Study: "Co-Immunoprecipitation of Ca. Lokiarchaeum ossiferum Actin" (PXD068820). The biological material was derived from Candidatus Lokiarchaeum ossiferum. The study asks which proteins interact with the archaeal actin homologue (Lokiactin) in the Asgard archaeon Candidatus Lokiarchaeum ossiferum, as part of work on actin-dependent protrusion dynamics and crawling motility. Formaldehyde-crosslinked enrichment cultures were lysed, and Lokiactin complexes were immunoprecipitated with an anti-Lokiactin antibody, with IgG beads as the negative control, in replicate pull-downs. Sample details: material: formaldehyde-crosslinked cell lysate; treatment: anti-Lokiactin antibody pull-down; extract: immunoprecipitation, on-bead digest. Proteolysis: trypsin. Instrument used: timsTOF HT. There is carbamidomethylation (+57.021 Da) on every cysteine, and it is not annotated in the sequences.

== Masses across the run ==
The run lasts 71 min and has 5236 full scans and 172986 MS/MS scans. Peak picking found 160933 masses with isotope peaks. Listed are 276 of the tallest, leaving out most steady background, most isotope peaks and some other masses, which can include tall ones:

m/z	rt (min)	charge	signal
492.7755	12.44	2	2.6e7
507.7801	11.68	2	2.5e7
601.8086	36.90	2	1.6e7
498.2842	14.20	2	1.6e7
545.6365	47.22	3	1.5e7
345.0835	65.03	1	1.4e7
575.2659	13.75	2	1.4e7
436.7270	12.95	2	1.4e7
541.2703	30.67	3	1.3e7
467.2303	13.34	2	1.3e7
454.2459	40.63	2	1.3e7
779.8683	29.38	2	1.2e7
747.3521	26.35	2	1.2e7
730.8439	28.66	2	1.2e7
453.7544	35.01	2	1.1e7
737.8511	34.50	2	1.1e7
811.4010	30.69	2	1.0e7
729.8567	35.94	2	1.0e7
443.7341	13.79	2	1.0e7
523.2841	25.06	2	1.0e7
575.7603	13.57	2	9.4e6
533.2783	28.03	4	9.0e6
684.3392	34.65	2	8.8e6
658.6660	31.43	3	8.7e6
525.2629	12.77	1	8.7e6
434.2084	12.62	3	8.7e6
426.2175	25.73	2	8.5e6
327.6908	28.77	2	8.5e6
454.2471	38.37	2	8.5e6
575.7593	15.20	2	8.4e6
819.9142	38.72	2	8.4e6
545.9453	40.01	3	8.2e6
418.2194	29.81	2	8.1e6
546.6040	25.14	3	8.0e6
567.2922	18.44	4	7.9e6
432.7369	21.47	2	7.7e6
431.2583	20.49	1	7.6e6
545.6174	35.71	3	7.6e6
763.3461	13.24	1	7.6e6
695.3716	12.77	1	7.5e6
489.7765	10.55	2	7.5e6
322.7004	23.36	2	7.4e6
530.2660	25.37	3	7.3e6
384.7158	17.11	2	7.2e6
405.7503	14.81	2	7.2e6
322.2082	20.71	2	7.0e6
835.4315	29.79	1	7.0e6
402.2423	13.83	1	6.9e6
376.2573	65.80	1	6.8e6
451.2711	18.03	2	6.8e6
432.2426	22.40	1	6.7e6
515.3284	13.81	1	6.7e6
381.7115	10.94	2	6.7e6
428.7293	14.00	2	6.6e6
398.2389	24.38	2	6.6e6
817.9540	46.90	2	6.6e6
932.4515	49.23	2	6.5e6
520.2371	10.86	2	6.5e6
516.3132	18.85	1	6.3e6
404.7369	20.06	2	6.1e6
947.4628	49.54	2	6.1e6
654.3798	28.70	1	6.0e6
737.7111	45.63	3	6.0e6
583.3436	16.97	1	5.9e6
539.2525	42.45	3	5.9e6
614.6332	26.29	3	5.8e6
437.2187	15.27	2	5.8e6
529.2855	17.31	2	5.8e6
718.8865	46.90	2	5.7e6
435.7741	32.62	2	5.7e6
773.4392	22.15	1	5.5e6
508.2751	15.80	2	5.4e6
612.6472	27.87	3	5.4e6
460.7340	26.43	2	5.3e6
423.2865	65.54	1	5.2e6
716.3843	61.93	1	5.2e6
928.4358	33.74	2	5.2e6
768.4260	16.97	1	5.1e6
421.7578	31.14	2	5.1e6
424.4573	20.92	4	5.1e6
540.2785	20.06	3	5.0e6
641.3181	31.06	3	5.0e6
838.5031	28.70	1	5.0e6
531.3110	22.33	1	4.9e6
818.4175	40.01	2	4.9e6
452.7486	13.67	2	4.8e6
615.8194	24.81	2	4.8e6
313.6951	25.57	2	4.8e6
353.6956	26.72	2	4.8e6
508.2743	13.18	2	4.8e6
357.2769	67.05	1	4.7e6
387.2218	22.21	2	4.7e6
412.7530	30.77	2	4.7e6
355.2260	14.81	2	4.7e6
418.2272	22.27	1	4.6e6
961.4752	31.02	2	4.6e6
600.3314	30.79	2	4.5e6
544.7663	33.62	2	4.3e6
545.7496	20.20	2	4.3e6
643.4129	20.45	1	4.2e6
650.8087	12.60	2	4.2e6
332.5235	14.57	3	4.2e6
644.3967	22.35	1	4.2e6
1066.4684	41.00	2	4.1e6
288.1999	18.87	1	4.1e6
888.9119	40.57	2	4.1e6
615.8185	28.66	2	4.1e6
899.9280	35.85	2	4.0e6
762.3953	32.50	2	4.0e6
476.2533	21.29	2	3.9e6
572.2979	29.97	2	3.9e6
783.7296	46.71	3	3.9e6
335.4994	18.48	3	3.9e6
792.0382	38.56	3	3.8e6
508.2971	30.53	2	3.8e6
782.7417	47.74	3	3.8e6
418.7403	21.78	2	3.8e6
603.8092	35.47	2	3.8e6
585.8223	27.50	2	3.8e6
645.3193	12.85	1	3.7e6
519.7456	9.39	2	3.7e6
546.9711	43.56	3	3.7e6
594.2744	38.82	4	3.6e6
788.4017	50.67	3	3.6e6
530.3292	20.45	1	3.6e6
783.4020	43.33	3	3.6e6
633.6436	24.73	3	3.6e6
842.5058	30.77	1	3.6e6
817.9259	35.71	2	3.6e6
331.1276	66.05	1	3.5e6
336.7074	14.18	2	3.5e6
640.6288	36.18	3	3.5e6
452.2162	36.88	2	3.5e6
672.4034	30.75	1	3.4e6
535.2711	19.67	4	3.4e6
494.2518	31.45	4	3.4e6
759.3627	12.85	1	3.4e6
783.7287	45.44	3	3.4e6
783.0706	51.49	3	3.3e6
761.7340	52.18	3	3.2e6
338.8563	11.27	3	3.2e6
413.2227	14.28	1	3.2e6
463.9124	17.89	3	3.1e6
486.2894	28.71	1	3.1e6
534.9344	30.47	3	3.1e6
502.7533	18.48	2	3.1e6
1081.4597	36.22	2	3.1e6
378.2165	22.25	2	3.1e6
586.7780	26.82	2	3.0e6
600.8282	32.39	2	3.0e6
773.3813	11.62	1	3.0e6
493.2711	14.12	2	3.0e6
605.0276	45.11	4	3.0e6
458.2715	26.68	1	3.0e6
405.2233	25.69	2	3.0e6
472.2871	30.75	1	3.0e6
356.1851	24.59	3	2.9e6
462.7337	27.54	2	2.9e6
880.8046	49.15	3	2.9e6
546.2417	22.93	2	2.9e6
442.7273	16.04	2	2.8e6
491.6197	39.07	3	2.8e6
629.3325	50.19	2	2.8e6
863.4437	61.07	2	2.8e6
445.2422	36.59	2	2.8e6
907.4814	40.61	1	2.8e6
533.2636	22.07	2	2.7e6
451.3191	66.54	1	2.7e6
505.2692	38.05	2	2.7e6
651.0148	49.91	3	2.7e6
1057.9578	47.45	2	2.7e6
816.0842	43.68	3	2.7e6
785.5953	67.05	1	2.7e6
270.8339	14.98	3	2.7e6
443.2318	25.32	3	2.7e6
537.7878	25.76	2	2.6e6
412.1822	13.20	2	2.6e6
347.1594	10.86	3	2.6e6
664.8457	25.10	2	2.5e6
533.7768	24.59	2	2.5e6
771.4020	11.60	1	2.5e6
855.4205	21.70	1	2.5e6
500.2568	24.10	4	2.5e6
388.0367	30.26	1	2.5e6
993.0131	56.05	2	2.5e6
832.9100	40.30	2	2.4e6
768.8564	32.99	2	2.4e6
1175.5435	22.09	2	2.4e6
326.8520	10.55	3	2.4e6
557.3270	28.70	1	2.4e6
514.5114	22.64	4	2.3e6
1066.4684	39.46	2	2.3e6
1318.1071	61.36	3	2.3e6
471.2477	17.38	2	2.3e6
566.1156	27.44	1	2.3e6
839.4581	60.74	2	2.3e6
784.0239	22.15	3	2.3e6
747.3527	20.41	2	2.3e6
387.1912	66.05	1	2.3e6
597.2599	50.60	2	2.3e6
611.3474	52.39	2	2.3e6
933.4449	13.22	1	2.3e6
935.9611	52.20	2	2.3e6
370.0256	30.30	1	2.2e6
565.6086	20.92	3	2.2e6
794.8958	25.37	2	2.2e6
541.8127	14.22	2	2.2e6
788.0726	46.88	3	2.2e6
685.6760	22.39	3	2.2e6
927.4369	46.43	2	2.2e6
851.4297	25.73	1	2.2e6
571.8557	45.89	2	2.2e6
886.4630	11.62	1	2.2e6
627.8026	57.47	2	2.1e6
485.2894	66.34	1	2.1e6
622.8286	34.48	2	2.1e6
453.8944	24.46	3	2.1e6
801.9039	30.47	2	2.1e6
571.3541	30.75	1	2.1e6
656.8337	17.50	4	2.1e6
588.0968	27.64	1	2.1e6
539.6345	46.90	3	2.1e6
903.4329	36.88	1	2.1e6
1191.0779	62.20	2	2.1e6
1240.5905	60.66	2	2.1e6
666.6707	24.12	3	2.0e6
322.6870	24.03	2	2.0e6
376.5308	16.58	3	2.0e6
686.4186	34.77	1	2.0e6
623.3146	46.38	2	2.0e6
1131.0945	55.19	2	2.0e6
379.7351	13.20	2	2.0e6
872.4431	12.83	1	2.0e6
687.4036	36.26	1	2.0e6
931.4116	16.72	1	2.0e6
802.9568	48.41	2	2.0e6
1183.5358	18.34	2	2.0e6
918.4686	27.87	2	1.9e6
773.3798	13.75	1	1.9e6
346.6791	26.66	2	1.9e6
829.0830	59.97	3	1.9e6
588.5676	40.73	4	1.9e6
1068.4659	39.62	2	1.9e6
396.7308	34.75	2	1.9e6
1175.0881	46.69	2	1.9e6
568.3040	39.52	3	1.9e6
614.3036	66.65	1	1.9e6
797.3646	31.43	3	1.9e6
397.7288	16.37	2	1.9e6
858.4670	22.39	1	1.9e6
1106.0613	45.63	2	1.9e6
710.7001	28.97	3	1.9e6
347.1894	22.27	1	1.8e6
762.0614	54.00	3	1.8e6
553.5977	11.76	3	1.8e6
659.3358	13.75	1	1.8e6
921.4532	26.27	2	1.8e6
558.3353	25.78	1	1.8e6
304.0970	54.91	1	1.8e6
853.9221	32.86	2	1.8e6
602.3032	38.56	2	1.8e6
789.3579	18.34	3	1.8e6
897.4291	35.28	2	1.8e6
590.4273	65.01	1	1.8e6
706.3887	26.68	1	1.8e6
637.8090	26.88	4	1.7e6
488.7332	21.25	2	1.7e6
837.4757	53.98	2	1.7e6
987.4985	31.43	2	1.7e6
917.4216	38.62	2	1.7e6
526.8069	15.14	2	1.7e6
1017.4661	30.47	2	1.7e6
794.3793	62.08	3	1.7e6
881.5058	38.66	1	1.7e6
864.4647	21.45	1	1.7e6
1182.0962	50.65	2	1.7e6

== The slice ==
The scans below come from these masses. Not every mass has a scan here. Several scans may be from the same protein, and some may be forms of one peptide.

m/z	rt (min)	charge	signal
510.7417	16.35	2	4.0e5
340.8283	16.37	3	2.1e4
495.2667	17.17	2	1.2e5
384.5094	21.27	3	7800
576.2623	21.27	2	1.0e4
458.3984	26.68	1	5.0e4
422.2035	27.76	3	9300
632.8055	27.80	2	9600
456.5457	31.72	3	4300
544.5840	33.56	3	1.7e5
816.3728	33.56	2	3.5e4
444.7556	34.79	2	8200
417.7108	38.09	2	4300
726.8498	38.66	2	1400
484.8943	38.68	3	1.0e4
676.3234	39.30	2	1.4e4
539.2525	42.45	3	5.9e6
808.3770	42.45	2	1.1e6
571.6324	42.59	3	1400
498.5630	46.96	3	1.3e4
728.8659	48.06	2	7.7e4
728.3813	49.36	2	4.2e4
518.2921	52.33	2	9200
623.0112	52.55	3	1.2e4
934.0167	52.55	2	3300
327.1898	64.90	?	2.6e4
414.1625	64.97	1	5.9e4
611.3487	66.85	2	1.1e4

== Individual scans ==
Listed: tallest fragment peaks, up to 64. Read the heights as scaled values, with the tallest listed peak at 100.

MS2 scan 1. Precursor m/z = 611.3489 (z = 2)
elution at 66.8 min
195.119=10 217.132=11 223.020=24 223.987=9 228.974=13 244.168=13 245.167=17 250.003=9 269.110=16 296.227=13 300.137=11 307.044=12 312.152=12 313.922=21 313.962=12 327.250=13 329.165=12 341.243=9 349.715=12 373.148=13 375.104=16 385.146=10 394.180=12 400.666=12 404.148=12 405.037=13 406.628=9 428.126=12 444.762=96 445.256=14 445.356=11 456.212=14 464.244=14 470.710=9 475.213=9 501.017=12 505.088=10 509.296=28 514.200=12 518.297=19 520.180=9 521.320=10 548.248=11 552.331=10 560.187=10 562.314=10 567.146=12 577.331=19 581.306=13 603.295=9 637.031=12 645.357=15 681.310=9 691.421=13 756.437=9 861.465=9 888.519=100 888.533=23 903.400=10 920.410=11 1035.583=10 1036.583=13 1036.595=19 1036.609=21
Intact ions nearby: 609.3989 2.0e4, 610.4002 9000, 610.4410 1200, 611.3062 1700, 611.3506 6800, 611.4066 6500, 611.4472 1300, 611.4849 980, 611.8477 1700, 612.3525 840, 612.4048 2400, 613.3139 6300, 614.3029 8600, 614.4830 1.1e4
Peaks accounted for: 244.17 (y2 +PK); 464.24 (y4 +GY); 577.33 (y5 +I); 888.52 (y8 +PTL); 444.76 (y8++); 1035.58 (y9 +F); 518.30 (y9++); 645.36 (b6); 509.30 (y9-H2O++); 1036.58 (y9 isotope)
Proposed sequence: SVFPTLIGYPK, very high, 98%
From: Actin, cytoplasmic 2 (NEF87_003313, A0ABY6HUK8)

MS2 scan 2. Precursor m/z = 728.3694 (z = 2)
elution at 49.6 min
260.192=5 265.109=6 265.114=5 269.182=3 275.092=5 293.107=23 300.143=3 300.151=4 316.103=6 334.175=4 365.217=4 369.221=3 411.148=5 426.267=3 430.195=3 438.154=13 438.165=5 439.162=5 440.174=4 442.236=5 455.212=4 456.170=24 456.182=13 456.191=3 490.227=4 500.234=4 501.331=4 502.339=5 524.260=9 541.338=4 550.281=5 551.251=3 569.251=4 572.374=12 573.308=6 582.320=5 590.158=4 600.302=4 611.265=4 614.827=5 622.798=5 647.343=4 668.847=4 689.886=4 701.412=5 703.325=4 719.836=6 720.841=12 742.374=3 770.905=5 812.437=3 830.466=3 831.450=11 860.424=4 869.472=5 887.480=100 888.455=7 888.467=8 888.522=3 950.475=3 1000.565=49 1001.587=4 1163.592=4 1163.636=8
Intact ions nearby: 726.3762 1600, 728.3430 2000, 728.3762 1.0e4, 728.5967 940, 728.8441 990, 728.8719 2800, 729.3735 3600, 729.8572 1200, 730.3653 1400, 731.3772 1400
Peaks accounted for: 260.19 (y2 +LK); 501.33 (y4 +LQ); 572.37 (y5 +A); 701.41 (y6 +E); 830.47 (y7 +E); 887.48 (y8 +G); 1000.57 (y9 +I); 1163.64 (y10 +Y); 582.32 (y10++); 456.18 (b3 +EYY); 569.25 (b4 +I); 812.44 (y7-H2O); 869.47 (y8-H2O); 573.31 (y10-H2O++); 438.17 (b3-H2O); 551.25 (b4-H2O); 265.11 (a2); 334.18 (int. YIG); 426.27 (int. ALQL)
Proposed sequence: EYYIGEEALQLK, very high, 99%
From: Actin, cytoplasmic 2 (NEF87_003313, A0ABY6HUK8)

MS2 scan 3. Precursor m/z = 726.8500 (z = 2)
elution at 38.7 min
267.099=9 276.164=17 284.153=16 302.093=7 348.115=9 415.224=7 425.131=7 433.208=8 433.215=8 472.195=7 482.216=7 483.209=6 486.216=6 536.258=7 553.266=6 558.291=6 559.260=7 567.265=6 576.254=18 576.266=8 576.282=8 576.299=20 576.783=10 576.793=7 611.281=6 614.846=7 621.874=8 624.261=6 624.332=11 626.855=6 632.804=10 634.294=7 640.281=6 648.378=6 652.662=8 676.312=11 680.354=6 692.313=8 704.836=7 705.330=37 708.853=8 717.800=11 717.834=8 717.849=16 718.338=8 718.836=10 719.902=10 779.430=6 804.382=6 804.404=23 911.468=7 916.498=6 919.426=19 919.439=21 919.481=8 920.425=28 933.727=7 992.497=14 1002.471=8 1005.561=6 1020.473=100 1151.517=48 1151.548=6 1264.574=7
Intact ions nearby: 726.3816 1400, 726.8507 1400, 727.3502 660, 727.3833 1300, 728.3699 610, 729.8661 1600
Peaks accounted for: 276.16 (y2 +TR); 576.28 (y4 +HY); 705.33 (y5 +E); 804.40 (y6 +V); 919.43 (y7 +D); 1020.47 (y8 +T); 1151.52 (y9 +M); 576.27 (y9++); 1264.57 (y10 +I); 632.80 (y10++); 676.31 (y11++ +S); 433.21 (b4); 559.26 (y4-NH3); 1002.47 (y8-H2O); 567.27 (y9-H2O++); 717.83 (precursor-H2O++); 718.34 (precursor-NH3++); 718.84 (precursor-NH3++ isotope)
Proposed sequence: TSIMTDVEHYTR, very high, 99%
From: Actin, cytoplasmic 2 (NEF87_003313, A0ABY6HUK8)

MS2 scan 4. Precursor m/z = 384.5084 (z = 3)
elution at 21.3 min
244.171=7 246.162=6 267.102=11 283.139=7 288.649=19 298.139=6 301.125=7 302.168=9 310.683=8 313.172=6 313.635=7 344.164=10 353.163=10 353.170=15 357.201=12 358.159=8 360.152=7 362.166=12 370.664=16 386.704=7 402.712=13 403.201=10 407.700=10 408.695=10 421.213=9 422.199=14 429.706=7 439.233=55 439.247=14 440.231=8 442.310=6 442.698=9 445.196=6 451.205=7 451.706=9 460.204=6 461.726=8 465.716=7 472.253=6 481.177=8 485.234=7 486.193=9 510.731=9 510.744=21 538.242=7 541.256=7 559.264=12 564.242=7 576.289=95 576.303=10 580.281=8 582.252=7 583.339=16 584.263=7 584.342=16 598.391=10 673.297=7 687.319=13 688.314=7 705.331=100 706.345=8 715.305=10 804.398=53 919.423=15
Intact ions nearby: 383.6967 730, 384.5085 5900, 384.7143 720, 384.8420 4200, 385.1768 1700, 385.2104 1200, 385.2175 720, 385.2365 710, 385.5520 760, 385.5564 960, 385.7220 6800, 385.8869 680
Against scan 3, this peptide measures about 301.18 Da lighter. Recurring here: scan 3's y4, y5, y6 and y7.
Peaks accounted for: 439.23 (y3 +YTR); 576.29 (y4 +H); 288.65 (y4++); 705.33 (y5 +E); 353.17 (y5++); 804.40 (y6 +V); 402.71 (y6++); 919.42 (y7 +D); 510.74 (y8++ +T); 421.21 (y3-H2O); 422.20 (y3-NH3); 559.26 (y4-NH3); 687.32 (y5-H2O); 688.31 (y5-NH3); 344.16 (y5-H2O++); 451.21 (y7-H2O++); 451.71 (y7-NH3++); 445.20 (int. TDVE)
Proposed sequence: MTDVEHYTR, very high, 99%
From: Actin, cytoplasmic 2 (NEF87_003313, A0ABY6HUK8)

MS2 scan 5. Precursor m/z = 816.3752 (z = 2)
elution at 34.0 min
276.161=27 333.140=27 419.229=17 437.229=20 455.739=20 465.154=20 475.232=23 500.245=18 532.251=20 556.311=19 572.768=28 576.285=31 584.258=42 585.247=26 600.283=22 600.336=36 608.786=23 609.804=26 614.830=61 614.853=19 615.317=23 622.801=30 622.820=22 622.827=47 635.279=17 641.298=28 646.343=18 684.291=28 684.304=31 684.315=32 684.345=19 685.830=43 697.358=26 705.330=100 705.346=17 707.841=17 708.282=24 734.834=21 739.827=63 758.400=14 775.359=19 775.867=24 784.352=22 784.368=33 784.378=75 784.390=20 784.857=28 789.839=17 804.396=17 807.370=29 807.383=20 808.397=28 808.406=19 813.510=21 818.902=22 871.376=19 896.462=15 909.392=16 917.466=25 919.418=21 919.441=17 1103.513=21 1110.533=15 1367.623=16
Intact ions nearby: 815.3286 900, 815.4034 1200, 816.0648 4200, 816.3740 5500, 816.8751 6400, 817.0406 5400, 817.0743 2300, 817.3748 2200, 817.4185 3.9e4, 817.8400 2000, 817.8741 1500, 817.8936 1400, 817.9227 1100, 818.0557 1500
Relative to scan 3, this peptide measures about 179.05 Da heavier. Recurring here: that scan's y2, y4, y5, y6 and y7.
Peaks accounted for: 276.16 (y2 +TR); 576.29 (y4 +HY); 705.33 (y5 +E); 804.40 (y6 +V); 919.42 (y7 +D); 584.26 (y9++ +M[Oxidation]T); 1367.62 (y11 +SI); 684.32 (y11++); 734.83 (y12++ +T); 909.39 (b8-H2O); 784.37 (precursor-CH4SO++); 807.37 (precursor-H2O++)
Proposed sequence: YTSIM[Oxidation]TDVEHYTR, very high, 99%
From: Actin, cytoplasmic 2 (NEF87_003313, A0ABY6HUK8)

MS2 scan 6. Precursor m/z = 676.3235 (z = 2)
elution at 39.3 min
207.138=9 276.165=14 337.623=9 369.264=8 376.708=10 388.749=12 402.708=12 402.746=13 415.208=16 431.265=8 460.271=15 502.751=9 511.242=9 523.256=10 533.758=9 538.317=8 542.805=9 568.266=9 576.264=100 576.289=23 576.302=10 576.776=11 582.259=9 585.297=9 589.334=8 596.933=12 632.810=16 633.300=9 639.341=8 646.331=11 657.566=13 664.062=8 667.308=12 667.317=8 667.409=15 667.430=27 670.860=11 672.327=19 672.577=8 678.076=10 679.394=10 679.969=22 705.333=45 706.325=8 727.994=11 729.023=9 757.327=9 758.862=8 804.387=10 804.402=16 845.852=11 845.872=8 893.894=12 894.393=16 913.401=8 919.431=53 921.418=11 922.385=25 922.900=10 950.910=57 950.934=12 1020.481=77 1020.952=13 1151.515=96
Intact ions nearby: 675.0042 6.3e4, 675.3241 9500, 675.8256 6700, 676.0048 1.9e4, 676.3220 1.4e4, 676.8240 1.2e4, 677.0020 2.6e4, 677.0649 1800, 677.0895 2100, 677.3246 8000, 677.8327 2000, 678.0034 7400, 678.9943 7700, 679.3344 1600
Compared with scan 3, this peptide measures about 101.05 Da lighter. Recurring here: scan 3's y4, y5, y6, y7, y8, y9, y9++ and y10++.
Peaks accounted for: 276.17 (y2 +TR); 576.29 (y4 +HY); 705.33 (y5 +E); 804.40 (y6 +V); 402.71 (y6++); 919.43 (y7 +D); 1020.48 (y8 +T); 1151.52 (y9 +M); 576.26 (y9++); 632.81 (y10++ +I); 913.40 (b8); 415.21 (b4-H2O); 667.32 (precursor-H2O++)
Proposed sequence: SIMTDVEHYTR, very high, 99%
From: Actin, cytoplasmic 2 (NEF87_003313, A0ABY6HUK8)

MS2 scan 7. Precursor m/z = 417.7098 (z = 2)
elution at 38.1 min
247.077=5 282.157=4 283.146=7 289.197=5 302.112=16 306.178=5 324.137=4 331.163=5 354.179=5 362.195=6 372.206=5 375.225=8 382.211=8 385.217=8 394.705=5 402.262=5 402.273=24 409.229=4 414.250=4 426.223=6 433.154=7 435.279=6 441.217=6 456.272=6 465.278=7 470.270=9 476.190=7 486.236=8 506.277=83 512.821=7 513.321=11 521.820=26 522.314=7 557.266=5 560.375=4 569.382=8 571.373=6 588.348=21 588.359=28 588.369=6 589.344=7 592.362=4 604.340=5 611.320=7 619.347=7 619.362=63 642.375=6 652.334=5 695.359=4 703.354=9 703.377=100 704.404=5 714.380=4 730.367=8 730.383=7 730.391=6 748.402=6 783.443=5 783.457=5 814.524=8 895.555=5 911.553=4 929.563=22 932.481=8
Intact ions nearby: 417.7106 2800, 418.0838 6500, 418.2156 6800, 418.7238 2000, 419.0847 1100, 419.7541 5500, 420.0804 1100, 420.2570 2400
Peaks accounted for: 402.27 (y4); 588.35 (y5 +W); 703.38 (y6 +D); 247.08 (b2 +MD); 433.15 (b3 +W); 486.24 (int. DWLA)
Proposed sequence: MDWLAAK, moderate, 80%
From: Actin, cytoplasmic 2 (NEF87_003313, A0ABY6HUK8), if the peptide is right

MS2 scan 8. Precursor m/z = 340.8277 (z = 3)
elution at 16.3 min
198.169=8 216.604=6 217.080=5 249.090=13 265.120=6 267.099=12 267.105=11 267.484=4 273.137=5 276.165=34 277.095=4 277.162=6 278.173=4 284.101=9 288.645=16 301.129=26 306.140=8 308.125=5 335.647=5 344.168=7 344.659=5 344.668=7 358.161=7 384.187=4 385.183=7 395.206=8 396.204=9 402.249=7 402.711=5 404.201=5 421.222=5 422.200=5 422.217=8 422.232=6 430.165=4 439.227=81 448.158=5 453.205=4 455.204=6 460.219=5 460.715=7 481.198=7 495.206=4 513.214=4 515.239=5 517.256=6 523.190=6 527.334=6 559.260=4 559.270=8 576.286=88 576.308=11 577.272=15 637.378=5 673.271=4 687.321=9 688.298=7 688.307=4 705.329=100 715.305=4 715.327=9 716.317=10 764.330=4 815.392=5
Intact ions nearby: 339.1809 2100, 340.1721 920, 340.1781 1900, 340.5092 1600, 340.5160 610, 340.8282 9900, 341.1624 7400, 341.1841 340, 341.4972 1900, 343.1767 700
Relative to scan 4, the neutral mass is about 131.04 Da lighter. Recurring here: that scan's y3, y4, y4++ and y5.
Peaks accounted for: 276.17 (y2 +TR); 439.23 (y3 +Y); 576.29 (y4 +H); 288.65 (y4++); 705.33 (y5 +E); 460.22 (y7++ +DV); 217.08 (b2 +TD); 421.22 (y3-H2O); 422.20 (y3-NH3); 559.26 (y4-NH3); 687.32 (y5-H2O); 688.31 (y5-NH3); 344.17 (y5-H2O++); 344.66 (y5-NH3++); 267.11 (int. EH); 301.13 (int. HY); 481.20 (int. DVEH)
Proposed sequence: TDVEHYTR, very high, 99%
From: Actin, cytoplasmic 2 (NEF87_003313, A0ABY6HUK8)

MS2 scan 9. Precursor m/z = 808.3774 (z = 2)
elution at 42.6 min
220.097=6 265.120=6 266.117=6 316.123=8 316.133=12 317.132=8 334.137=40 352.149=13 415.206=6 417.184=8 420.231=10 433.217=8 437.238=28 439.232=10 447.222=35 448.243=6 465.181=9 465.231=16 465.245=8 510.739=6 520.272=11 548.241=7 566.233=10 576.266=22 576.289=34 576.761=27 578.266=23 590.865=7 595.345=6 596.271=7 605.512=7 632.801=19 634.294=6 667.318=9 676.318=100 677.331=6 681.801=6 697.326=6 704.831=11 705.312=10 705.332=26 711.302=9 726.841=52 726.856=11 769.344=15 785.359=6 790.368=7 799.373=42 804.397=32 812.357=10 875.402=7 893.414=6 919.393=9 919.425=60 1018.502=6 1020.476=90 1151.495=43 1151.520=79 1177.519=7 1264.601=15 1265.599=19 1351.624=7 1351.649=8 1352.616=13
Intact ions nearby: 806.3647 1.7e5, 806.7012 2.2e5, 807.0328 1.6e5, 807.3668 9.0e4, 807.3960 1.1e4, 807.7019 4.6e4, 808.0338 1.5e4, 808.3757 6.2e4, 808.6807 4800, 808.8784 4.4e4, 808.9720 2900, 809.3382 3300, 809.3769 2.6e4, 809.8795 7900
Compared with scan 5, the neutral mass is about 16.00 Da lighter. The peaks in common include that scan's y4, y5, y6 and y7. Moved by the same mass, divided by the ion's charge: that scan's y9++ to 576.27, y11 to 1351.62, y11++ to 676.32, y12++ to 726.84.
Peaks accounted for: 439.23 (y3 +YTR); 576.29 (y4 +H); 705.33 (y5 +E); 804.40 (y6 +V); 919.43 (y7 +D); 1020.48 (y8 +T); 510.74 (y8++); 1151.52 (y9 +M); 576.27 (y9++); 1264.60 (y10 +I); 632.80 (y10++); 1351.62 (y11 +S); 676.32 (y11++); 726.84 (y12++ +T); 265.12 (b2 +YT); 352.15 (b3 +S); 465.23 (b4 +I); 596.27 (b5 +M); 697.33 (b6 +T); 812.36 (b7 +D); 1177.52 (b10 +VEH); 667.32 (y11-H2O++); 334.14 (b3-H2O); 447.22 (b4-H2O); 578.27 (b5-H2O); 893.41 (b8-H2O); 437.24 (a4); 799.37 (precursor-H2O++); 1265.60 (y10 isotope)
Proposed sequence: YTSIMTDVEHYTR, very high, 99%
From: Actin, cytoplasmic 2 (NEF87_003313, A0ABY6HUK8)

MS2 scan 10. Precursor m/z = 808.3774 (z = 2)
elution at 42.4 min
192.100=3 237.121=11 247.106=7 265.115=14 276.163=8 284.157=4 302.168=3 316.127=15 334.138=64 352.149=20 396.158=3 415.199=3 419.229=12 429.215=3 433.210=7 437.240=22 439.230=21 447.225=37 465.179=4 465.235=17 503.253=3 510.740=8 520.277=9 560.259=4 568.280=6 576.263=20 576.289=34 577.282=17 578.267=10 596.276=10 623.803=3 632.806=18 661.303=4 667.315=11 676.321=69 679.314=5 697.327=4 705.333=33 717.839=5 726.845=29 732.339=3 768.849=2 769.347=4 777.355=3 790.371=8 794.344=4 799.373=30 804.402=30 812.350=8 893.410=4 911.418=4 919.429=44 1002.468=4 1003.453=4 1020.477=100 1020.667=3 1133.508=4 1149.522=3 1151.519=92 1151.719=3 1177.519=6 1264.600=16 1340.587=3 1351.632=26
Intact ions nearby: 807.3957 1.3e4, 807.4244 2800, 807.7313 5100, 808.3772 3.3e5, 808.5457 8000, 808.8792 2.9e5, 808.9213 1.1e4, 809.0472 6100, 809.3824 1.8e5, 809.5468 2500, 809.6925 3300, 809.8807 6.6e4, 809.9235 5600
Same precursor as scan 9 and at about the same time. Recurring here: scan 9's y8++, y9, y9++, y10, y10++, y11, y11++ and y12++.
Peaks accounted for: 439.23 (y3 +YTR); 576.29 (y4 +H); 705.33 (y5 +E); 804.40 (y6 +V); 919.43 (y7 +D); 1020.48 (y8 +T); 510.74 (y8++); 1151.52 (y9 +M); 576.26 (y9++); 1264.60 (y10 +I); 632.81 (y10++); 1351.63 (y11 +S); 676.32 (y11++); 726.85 (y12++ +T); 265.12 (b2 +YT); 352.15 (b3 +S); 465.24 (b4 +I); 596.28 (b5 +M); 697.33 (b6 +T); 812.35 (b7 +D); 911.42 (b8 +V); 1177.52 (b10 +EH); 1340.59 (b11 +Y); 1002.47 (y8-H2O); 1003.45 (y8-NH3); 1133.51 (y9-H2O); 623.80 (y10-H2O++); 667.32 (y11-H2O++); 717.84 (y12-H2O++); 247.11 (b2-H2O); 334.14 (b3-H2O); 447.23 (b4-H2O); 578.27 (b5-H2O); 679.31 (b6-H2O); 794.34 (b7-H2O); 893.41 (b8-H2O); 237.12 (a2); 437.24 (a4); 568.28 (a5); 1149.52 (a10); 799.37 (precursor-H2O++); 433.21 (int. TSIM)
Proposed sequence: YTSIMTDVEHYTR, very high, 99%
From: Actin, cytoplasmic 2 (NEF87_003313, A0ABY6HUK8)

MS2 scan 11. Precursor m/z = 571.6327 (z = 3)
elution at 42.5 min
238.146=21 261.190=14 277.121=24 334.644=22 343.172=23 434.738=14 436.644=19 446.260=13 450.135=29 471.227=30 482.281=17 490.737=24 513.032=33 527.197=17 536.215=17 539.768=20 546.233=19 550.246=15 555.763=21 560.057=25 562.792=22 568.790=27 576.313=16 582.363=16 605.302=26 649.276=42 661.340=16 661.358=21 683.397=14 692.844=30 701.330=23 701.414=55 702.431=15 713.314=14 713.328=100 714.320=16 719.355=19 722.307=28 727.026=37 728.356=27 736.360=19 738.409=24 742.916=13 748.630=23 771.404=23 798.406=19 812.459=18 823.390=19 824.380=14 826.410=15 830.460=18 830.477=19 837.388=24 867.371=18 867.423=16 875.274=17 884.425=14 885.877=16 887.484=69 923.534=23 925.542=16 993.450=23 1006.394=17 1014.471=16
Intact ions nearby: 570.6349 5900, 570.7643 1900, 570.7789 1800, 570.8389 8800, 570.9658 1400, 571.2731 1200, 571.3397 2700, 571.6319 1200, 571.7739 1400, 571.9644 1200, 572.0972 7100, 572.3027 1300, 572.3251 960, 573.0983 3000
Compared with scan 2, the neutral mass is about 257.15 Da heavier. The peaks in common include scan 2's y6, y7 and y8. Moved by the same mass: that scan's b3 to 713.33 (b5 here), b4 to 826.41 (b6 here).
Peaks accounted for: 701.41 (y6); 830.46 (y7 +E); 887.48 (y8 +G); 713.33 (b5); 826.41 (b6 +I); 812.46 (y7-H2O)
Proposed sequence: TREYYIGEEALQLK, moderate, 75%
From: Actin, cytoplasmic 2 (NEF87_003313, A0ABY6HUK8), if the peptide is right

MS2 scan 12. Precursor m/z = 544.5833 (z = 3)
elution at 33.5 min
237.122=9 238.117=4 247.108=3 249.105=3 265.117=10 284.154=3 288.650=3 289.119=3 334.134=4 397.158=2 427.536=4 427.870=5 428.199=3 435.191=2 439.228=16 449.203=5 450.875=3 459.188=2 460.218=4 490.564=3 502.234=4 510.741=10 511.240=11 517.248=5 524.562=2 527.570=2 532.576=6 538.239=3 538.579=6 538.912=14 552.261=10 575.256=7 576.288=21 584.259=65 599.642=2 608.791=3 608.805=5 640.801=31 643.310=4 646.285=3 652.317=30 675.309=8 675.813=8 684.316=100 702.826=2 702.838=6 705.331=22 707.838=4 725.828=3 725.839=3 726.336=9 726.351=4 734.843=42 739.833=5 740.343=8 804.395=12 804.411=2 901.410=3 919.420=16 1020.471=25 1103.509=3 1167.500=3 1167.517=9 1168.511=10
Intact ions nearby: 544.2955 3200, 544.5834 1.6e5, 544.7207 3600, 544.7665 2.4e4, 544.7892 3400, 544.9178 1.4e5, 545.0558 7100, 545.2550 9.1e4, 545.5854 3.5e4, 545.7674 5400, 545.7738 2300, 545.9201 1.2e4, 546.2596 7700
Same neutral mass as scan 5, at another charge and at about the same time. Recurring here: scan 5's y4, y5, y6, y7, y9++, y11++ and y12++.
Peaks accounted for: 439.23 (y3 +YTR); 576.29 (y4 +H); 288.65 (y4++); 705.33 (y5 +E); 804.40 (y6 +V); 919.42 (y7 +D); 460.22 (y7++); 1020.47 (y8 +T); 510.74 (y8++); 1167.52 (y9 +M[Oxidation]); 584.26 (y9++); 640.80 (y10++ +I); 427.54 (y10+++); 684.32 (y11++ +S); 734.84 (y12++ +T); 265.12 (b2 +YT); 901.41 (y7-H2O); 502.23 (y8-NH3++); 1103.51 (y9-CH4SO); 552.26 (y9-CH4SO++); 575.26 (y9-H2O++); 608.81 (y10-CH4SO++); 652.32 (y11-CH4SO++); 675.31 (y11-H2O++); 675.81 (y11-NH3++); 702.84 (y12-CH4SO++); 725.84 (y12-H2O++); 726.34 (y12-NH3++); 247.11 (b2-H2O); 334.13 (b3-H2O); 237.12 (a2); 538.58 (precursor-H2O+++); 538.91 (precursor-NH3+++); 449.20 (int. TSIM[Oxidation]); 427.87 (y10+++ isotope); 511.24 (y8++ isotope); 1168.51 (y9 isotope)
Proposed sequence: YTSIM[Oxidation]TDVEHYTR, very high, 99%
From: Actin, cytoplasmic 2 (NEF87_003313, A0ABY6HUK8)

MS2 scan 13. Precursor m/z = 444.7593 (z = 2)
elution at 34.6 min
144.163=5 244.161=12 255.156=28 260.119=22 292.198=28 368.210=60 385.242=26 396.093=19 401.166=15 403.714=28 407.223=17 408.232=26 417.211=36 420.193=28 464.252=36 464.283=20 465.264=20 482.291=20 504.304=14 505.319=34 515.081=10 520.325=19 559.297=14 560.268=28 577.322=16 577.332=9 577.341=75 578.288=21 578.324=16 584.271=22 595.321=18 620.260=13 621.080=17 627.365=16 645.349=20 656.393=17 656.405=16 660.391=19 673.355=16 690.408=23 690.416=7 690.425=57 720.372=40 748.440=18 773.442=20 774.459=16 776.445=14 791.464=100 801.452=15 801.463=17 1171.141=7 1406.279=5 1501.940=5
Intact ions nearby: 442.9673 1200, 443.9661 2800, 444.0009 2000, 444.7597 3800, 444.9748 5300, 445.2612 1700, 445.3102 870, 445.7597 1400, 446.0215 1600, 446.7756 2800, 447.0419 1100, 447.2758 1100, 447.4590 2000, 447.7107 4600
Against scan 1, the neutral mass is about 333.18 Da lighter. The peaks in common include scan 1's y2, y4 and y5.
Peaks accounted for: 244.16 (y2 +PK); 407.22 (y3 +Y); 464.25 (y4 +G); 577.33 (y5 +I); 690.42 (y6 +L); 791.46 (y7 +T); 482.29 (b5); 645.35 (b6 +Y); 773.44 (y7-H2O); 464.28 (b5-H2O); 385.24 (int. TLIG)
Proposed sequence: PTLIGYPK, very high, 99%
From: Actin, cytoplasmic 2 (NEF87_003313, A0ABY6HUK8)

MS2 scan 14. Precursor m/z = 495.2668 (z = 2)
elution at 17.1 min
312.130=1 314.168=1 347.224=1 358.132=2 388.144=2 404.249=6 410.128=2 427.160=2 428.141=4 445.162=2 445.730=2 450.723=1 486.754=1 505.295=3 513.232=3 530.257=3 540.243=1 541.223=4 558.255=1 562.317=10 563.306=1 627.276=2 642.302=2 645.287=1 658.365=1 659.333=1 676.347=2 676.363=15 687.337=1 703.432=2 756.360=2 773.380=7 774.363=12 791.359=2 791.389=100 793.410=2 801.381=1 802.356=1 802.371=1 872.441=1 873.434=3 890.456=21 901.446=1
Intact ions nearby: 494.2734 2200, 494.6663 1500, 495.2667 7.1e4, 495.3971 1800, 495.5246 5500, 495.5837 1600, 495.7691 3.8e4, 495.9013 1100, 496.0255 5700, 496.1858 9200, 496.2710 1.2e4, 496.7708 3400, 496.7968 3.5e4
Peaks accounted for: 347.22 (y3 +ISK); 404.25 (y4 +G); 505.30 (y5 +T); 562.32 (y6 +G); 676.36 (y7 +N); 791.39 (y8 +D); 890.46 (y9 +V); 445.73 (y9++); 314.17 (b3 +VVD); 659.33 (y7-NH3); 773.38 (y8-H2O); 774.36 (y8-NH3); 872.44 (y9-H2O); 873.43 (y9-NH3); 486.75 (precursor-NH3++); 388.14 (int. DNGT)
Proposed sequence: VVDNGTGISK, very high, 99%
From: Actin, cytoplasmic 2 (NEF87_003313, A0ABY6HUK8)

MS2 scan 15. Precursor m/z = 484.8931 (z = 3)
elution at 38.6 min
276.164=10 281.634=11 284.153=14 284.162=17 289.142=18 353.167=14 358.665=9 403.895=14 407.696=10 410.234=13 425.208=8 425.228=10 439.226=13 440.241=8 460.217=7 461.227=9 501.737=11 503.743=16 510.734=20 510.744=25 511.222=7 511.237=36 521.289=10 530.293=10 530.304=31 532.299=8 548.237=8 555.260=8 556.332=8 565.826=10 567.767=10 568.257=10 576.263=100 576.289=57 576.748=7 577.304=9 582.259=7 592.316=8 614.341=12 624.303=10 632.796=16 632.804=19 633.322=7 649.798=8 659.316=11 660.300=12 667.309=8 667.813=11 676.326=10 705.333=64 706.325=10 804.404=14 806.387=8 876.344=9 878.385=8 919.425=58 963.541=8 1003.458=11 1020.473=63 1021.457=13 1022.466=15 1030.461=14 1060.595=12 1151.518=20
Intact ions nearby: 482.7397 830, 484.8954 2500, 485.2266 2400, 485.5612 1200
The same neutral mass as scan 3, at another charge and at about the same time. The peaks in common include scan 3's y5, y6, y7, y8, y9, y9++, y10++ and y11++.
Peaks accounted for: 276.16 (y2 +TR); 439.23 (y3 +Y); 576.29 (y4 +H); 705.33 (y5 +E); 353.17 (y5++); 804.40 (y6 +V); 919.43 (y7 +D); 460.22 (y7++); 1020.47 (y8 +T); 510.74 (y8++); 1151.52 (y9 +M); 576.26 (y9++); 632.80 (y10++ +I); 676.33 (y11++ +S); 1003.46 (y8-NH3); 501.74 (y8-H2O++); 667.31 (y11-H2O++); 667.81 (y11-NH3++); 284.16 (b3-H2O)
Proposed sequence: TSIMTDVEHYTR, very high, 99%
From: Actin, cytoplasmic 2 (NEF87_003313, A0ABY6HUK8)

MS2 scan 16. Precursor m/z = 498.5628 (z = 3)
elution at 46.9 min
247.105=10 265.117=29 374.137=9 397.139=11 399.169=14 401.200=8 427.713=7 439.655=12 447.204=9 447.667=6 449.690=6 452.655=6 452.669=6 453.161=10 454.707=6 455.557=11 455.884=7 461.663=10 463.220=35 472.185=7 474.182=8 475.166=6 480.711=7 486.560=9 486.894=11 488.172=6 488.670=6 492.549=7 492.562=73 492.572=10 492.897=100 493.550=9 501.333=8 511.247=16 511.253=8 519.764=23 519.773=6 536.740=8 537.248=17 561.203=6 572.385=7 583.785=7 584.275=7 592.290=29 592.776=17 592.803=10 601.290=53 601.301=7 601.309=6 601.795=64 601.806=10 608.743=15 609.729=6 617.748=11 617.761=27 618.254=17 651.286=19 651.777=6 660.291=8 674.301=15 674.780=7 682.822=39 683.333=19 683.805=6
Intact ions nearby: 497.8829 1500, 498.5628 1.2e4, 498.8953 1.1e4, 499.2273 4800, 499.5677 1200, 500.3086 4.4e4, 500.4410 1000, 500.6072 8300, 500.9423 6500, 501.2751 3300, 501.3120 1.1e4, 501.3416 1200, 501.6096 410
Against scan 2, this peptide measures about 37.94 Da heavier. Shared peaks include that scan's y4 and y5. Shifted by that mass, divided by the ion's charge: that scan's y10++ to 601.29.
Peaks accounted for: 501.33 (y4); 572.39 (y5 +A); 463.22 (y8++ +GE[Cation:Ca]E); 519.76 (y9++ +I); 601.29 (y10++ +Y); 401.20 (y10+++); 682.82 (y11++ +Y); 454.71 (y8-NH3++); 511.25 (y9-NH3++); 592.29 (y10-H2O++); 592.78 (y10-NH3++); 674.30 (y11-NH3++); 265.12 (a2); 492.56 (precursor-H2O+++); 492.90 (precursor-NH3+++); 601.80 (y10++ isotope)
Proposed sequence: EYYIGEEALQLK plus a calcium ion in place of two protons (+37.947 Da), site not determined, high, 85%
From: Actin, cytoplasmic 2 (NEF87_003313, A0ABY6HUK8)

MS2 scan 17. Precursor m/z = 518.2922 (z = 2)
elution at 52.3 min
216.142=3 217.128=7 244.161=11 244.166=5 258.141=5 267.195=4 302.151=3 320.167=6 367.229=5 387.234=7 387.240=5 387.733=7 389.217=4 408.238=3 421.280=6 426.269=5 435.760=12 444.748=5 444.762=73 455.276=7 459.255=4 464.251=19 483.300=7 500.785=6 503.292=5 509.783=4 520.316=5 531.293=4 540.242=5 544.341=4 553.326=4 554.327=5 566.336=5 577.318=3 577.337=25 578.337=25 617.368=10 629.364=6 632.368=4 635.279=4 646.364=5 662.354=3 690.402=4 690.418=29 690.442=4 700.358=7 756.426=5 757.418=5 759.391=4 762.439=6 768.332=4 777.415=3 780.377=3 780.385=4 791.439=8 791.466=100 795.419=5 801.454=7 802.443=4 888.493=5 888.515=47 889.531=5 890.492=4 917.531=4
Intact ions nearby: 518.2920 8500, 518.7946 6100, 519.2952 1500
Against scan 13, the neutral mass is about 147.07 Da heavier. Shared peaks include that scan's y2, y4, y5, y6 and y7. Shifted by that mass: that scan's b5 to 629.36 (b6 here).
Peaks accounted for: 244.17 (y2 +PK); 464.25 (y4 +GY); 577.34 (y5 +I); 690.42 (y6 +L); 791.47 (y7 +T); 888.52 (y8 +P); 444.76 (y8++); 459.26 (b4); 629.36 (b6 +IG); 389.22 (y3-H2O); 387.23 (y7-H2O++); 435.76 (y8-H2O++); 554.33 (b5-H2O); 509.78 (precursor-NH3++); 387.73 (y7-H2O++ isotope)
Proposed sequence: FPTLIGYPK, high, 90%
From: Actin, cytoplasmic 2 (NEF87_003313, A0ABY6HUK8)

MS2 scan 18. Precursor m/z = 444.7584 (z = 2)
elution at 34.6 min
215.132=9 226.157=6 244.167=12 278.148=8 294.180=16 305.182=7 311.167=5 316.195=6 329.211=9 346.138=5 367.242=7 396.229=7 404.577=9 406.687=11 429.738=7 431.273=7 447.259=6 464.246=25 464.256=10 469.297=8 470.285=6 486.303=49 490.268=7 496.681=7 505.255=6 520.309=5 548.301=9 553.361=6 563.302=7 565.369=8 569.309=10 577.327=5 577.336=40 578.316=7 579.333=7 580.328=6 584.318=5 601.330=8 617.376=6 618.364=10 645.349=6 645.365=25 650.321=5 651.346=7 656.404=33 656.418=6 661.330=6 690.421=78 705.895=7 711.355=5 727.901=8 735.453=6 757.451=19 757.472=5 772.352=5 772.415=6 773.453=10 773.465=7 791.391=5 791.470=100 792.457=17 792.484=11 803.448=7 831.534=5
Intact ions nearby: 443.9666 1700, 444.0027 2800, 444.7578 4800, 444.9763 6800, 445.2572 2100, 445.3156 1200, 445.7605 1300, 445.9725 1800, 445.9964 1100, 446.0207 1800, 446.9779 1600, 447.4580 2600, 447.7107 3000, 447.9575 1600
Same precursor as scan 13 and at about the same time. Shared peaks include that scan's b6, y2, y4, y5, y6 and y7.
Peaks accounted for: 244.17 (y2 +PK); 464.25 (y4 +GY); 577.34 (y5 +I); 690.42 (y6 +L); 791.47 (y7 +T); 645.37 (b6); 226.16 (y2-H2O); 773.45 (y7-H2O); 294.18 (b3-H2O); 447.26 (int. LIGY)
Proposed sequence: PTLIGYPK, high, 90%
From: Actin, cytoplasmic 2 (NEF87_003313, A0ABY6HUK8)

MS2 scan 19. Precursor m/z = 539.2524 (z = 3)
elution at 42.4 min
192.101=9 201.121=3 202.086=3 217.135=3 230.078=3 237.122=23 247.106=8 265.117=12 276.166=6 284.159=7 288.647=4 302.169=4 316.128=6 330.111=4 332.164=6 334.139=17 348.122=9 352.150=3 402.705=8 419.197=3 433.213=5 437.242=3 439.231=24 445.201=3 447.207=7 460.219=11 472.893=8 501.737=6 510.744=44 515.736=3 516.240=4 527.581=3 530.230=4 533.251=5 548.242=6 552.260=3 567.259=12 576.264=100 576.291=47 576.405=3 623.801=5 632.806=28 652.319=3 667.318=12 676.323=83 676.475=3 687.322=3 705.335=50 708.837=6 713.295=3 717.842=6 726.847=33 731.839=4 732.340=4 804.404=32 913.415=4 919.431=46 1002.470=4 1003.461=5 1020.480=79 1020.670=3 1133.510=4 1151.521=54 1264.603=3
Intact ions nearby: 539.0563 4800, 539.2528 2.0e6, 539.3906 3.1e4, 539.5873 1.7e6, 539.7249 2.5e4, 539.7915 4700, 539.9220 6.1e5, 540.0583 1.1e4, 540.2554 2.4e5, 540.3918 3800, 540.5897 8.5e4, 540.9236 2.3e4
Same neutral mass as scan 9, in a different charge state and at about the same time. Shared peaks include scan 9's y8, y8++, y9, y9++, y10, y10++, y11++ and y12++.
Peaks accounted for: 276.17 (y2 +TR); 439.23 (y3 +Y); 576.29 (y4 +H); 288.65 (y4++); 705.34 (y5 +E); 804.40 (y6 +V); 402.71 (y6++); 919.43 (y7 +D); 460.22 (y7++); 1020.48 (y8 +T); 510.74 (y8++); 1151.52 (y9 +M); 576.26 (y9++); 1264.60 (y10 +I); 632.81 (y10++); 676.32 (y11++ +S); 726.85 (y12++ +T); 265.12 (b2 +YT); 352.15 (b3 +S); 687.32 (y5-H2O); 1002.47 (y8-H2O); 1003.46 (y8-NH3); 501.74 (y8-H2O++); 1133.51 (y9-H2O); 567.26 (y9-H2O++); 623.80 (y10-H2O++); 667.32 (y11-H2O++); 717.84 (y12-H2O++); 247.11 (b2-H2O); 334.14 (b3-H2O); 237.12 (a2); 533.25 (precursor-H2O+++); 330.11 (int. MTD-H2O); 332.16 (int. SIM); 348.12 (int. MTD); 433.21 (int. TSIM)
Proposed sequence: YTSIMTDVEHYTR, very high, 99%
From: Actin, cytoplasmic 2 (NEF87_003313, A0ABY6HUK8)

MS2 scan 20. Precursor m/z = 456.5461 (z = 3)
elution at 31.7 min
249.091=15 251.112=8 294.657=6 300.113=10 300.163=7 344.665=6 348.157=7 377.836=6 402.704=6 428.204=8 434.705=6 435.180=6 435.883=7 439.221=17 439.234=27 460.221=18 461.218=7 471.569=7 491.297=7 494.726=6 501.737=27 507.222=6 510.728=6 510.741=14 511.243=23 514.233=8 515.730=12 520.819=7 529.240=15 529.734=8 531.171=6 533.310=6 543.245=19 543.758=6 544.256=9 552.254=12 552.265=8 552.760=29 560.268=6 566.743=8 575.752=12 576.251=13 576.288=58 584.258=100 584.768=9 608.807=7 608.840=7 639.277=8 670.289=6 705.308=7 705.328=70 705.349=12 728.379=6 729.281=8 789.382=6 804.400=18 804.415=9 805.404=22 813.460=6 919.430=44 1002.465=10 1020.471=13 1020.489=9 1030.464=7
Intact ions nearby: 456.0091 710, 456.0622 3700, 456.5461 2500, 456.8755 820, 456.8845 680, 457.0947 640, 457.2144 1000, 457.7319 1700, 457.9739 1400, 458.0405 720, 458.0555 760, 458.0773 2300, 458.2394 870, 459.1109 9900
Relative to scan 6, this peptide measures about 15.98 Da heavier. The peaks in common include that scan's y4, y5, y6, y6++, y7 and y8. Moved by the same mass, divided by the ion's charge: that scan's y9++ to 584.26.
Peaks accounted for: 439.23 (y3 +YTR); 576.29 (y4 +H); 705.33 (y5 +E); 804.40 (y6 +V); 402.70 (y6++); 919.43 (y7 +D); 460.22 (y7++); 1020.47 (y8 +T); 510.74 (y8++); 584.26 (y9++ +M[Oxidation]); 348.16 (b3 +SIM[Oxidation]); 1002.47 (y8-H2O); 501.74 (y8-H2O++); 575.75 (y9-NH3++); 249.09 (int. M[Oxidation]T); 529.24 (int. VEHY); 576.25 (y9-NH3++ isotope)
Proposed sequence: SIM[Oxidation]TDVEHYTR, very high, 99%
From: Actin, cytoplasmic 2 (NEF87_003313, A0ABY6HUK8)

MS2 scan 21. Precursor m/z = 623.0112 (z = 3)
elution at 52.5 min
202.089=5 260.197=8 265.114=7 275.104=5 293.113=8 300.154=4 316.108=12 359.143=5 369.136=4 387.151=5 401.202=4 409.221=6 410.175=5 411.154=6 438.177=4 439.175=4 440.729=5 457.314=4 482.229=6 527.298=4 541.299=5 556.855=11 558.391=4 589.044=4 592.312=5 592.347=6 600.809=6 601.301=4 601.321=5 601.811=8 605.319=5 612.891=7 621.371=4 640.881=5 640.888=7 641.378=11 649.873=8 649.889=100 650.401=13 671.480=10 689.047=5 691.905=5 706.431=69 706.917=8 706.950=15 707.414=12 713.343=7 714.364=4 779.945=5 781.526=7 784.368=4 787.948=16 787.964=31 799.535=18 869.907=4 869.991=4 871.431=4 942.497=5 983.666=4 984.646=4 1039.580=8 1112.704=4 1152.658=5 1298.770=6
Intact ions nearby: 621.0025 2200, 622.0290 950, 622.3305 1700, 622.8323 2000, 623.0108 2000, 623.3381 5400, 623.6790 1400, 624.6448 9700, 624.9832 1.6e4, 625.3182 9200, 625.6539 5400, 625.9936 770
Against scan 2, the neutral mass is about 411.29 Da heavier. Recurring here: that scan's y2. Moved by the same mass, divided by the ion's charge: scan 2's y5 to 983.67 (y9 here), y6 to 1112.70 (y10 here), y8 to 1298.77 (y12 here), y10++ to 787.96 (y14++ here).
Peaks accounted for: 260.20 (y2 +LK); 558.39 (y5 +K[Methyl]GV); 671.48 (y6 +L); 799.54 (y7 +Q); 983.67 (y9 +AL); 1112.70 (y10 +E); 556.86 (y10++); 621.37 (y11++ +E); 1298.77 (y12 +G); 649.89 (y12++); 706.43 (y13++ +I); 787.96 (y14++ +Y); 293.11 (b2 +EY); 640.88 (y12-H2O++); 641.38 (y12-NH3++); 275.10 (b2-H2O); 265.11 (a2); 300.15 (int. IGE); 387.15 (int. GEEA)
Proposed sequence: EYYIGEEALQLK[Methyl]GVLK, high, 85%
From: Actin, cytoplasmic 2 (NEF87_003313, A0ABY6HUK8)

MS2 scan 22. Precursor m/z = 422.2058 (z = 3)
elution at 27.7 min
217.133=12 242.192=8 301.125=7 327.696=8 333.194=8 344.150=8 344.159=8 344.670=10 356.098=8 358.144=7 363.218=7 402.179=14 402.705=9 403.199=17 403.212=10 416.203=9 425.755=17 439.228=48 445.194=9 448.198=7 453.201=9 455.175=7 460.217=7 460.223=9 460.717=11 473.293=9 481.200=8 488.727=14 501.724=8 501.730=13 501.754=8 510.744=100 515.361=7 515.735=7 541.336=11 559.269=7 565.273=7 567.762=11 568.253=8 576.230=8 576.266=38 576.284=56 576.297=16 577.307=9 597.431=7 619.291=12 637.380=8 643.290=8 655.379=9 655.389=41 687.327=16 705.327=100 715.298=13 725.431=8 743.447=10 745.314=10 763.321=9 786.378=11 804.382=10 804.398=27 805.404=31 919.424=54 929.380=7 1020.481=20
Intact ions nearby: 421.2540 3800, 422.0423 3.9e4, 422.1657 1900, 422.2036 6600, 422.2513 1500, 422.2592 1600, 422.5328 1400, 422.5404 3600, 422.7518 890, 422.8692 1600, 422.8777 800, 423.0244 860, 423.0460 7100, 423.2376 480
Relative to scan 6, this peptide measures about 87.04 Da lighter. The peaks in common include scan 6's y4, y5, y6, y6++, y7, y8 and y9++.
Peaks accounted for: 439.23 (y3 +YTR); 576.28 (y4 +H); 705.33 (y5 +E); 804.40 (y6 +V); 402.71 (y6++); 919.42 (y7 +D); 460.22 (y7++); 1020.48 (y8 +T); 510.74 (y8++); 576.27 (y9++ +M); 559.27 (y4-NH3); 687.33 (y5-H2O); 344.16 (y5-H2O++); 786.38 (y6-H2O); 501.73 (y8-H2O++); 217.13 (a2); 416.20 (precursor-H2O+++); 402.18 (int. HYT); 445.19 (int. TDVE); 481.20 (int. DVEH)
Proposed sequence: IMTDVEHYTR, very high, 99%
From: Actin, cytoplasmic 2 (NEF87_003313, A0ABY6HUK8)

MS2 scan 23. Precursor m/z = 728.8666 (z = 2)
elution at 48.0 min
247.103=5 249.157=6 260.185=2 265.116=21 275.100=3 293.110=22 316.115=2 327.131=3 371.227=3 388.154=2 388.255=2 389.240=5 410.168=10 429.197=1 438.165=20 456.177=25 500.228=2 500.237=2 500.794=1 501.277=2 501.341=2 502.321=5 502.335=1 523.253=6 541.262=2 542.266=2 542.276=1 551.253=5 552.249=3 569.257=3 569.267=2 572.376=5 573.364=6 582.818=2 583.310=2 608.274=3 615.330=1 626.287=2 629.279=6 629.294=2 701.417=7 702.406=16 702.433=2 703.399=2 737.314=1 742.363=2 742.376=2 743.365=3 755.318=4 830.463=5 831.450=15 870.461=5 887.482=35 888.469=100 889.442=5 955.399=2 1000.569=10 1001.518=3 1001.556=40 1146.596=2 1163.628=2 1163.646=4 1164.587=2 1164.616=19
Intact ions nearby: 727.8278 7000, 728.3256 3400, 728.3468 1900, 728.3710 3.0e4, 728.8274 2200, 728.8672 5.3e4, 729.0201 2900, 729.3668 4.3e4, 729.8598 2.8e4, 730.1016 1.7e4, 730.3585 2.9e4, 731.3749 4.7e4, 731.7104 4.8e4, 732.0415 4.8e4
Relative to scan 2, this peptide measures about 0.99 Da heavier. Shared peaks include scan 2's b3 and b4. Moved by the same mass: that scan's y4 to 502.32, y5 to 573.36, y6 to 702.41, y7 to 831.45, y8 to 888.47.
Peaks accounted for: 389.24 (y3 +Q[Deamidated]LK); 502.32 (y4 +L); 573.36 (y5 +A); 702.41 (y6 +E); 831.45 (y7 +E); 888.47 (y8 +G); 1001.56 (y9 +I); 501.28 (y9++); 1164.62 (y10 +Y); 582.82 (y10++); 293.11 (b2 +EY); 456.18 (b3 +Y); 569.26 (b4 +I); 626.29 (b5 +G); 755.32 (b6 +E); 955.40 (b8 +EA); 371.23 (y3-H2O); 870.46 (y8-H2O); 1146.60 (y10-H2O); 275.10 (b2-H2O); 438.17 (b3-H2O); 551.25 (b4-H2O); 608.27 (b5-H2O); 737.31 (b6-H2O); 265.12 (a2); 541.26 (a4); 316.12 (int. GEE); 429.20 (int. IGEE)
Proposed sequence: EYYIGEEALQ[Deamidated]LK, high, 95%
From: Actin, cytoplasmic 2 (NEF87_003313, A0ABY6HUK8)

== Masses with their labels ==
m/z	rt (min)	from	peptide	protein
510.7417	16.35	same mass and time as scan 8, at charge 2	TDVEHYTR	Actin, cytoplasmic 2 (A0ABY6HUK8)
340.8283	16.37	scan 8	TDVEHYTR	Actin, cytoplasmic 2 (A0ABY6HUK8)
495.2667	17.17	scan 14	VVDNGTGISK	Actin, cytoplasmic 2 (A0ABY6HUK8)
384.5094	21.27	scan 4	MTDVEHYTR	Actin, cytoplasmic 2 (A0ABY6HUK8)
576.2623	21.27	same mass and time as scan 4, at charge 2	MTDVEHYTR	Actin, cytoplasmic 2 (A0ABY6HUK8)
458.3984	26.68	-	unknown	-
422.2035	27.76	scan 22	IMTDVEHYTR	Actin, cytoplasmic 2 (A0ABY6HUK8)
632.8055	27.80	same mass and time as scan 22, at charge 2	IMTDVEHYTR	Actin, cytoplasmic 2 (A0ABY6HUK8)
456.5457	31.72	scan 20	SIM[Oxidation]TDVEHYTR	Actin, cytoplasmic 2 (A0ABY6HUK8)
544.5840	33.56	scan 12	YTSIM[Oxidation]TDVEHYTR	Actin, cytoplasmic 2 (A0ABY6HUK8)
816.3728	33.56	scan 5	YTSIM[Oxidation]TDVEHYTR	Actin, cytoplasmic 2 (A0ABY6HUK8)
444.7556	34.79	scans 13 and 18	PTLIGYPK	Actin, cytoplasmic 2 (A0ABY6HUK8)
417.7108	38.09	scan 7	MDWLAAK (uncertain)	Actin, cytoplasmic 2 (A0ABY6HUK8), if the peptide is right
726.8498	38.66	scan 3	TSIMTDVEHYTR	Actin, cytoplasmic 2 (A0ABY6HUK8)
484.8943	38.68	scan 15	TSIMTDVEHYTR	Actin, cytoplasmic 2 (A0ABY6HUK8)
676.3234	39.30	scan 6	SIMTDVEHYTR	Actin, cytoplasmic 2 (A0ABY6HUK8)
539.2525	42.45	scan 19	YTSIMTDVEHYTR	Actin, cytoplasmic 2 (A0ABY6HUK8)
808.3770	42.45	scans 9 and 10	YTSIMTDVEHYTR	Actin, cytoplasmic 2 (A0ABY6HUK8)
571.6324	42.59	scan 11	TREYYIGEEALQLK (uncertain)	Actin, cytoplasmic 2 (A0ABY6HUK8), if the peptide is right
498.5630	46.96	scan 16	EYYIGEEALQLK + a calcium ion in place of two protons (+37.947 Da) (site open)	Actin, cytoplasmic 2 (A0ABY6HUK8)
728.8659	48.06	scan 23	EYYIGEEALQ[Deamidated]LK	Actin, cytoplasmic 2 (A0ABY6HUK8)
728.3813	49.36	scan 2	EYYIGEEALQLK	Actin, cytoplasmic 2 (A0ABY6HUK8)
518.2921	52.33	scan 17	FPTLIGYPK	Actin, cytoplasmic 2 (A0ABY6HUK8)
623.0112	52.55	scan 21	EYYIGEEALQLK[Methyl]GVLK	Actin, cytoplasmic 2 (A0ABY6HUK8)
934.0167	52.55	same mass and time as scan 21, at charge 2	EYYIGEEALQLK[Methyl]GVLK	Actin, cytoplasmic 2 (A0ABY6HUK8)
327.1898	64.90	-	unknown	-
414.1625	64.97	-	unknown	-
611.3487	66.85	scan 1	SVFPTLIGYPK	Actin, cytoplasmic 2 (A0ABY6HUK8)

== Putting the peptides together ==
- Scans 1, 2, 3, 4, 5, 6, 8, 9, 10, 12, 13, 14, 15, 16, 17, 18, 19, 20, 21, 22 and 23: 12 peptides of Actin, cytoplasmic 2 (NEF87_003313, A0ABY6HUK8). These scans cover residues 10-19 and 30-69 of its 377 residues. Scans 7 and 11 may belong here too.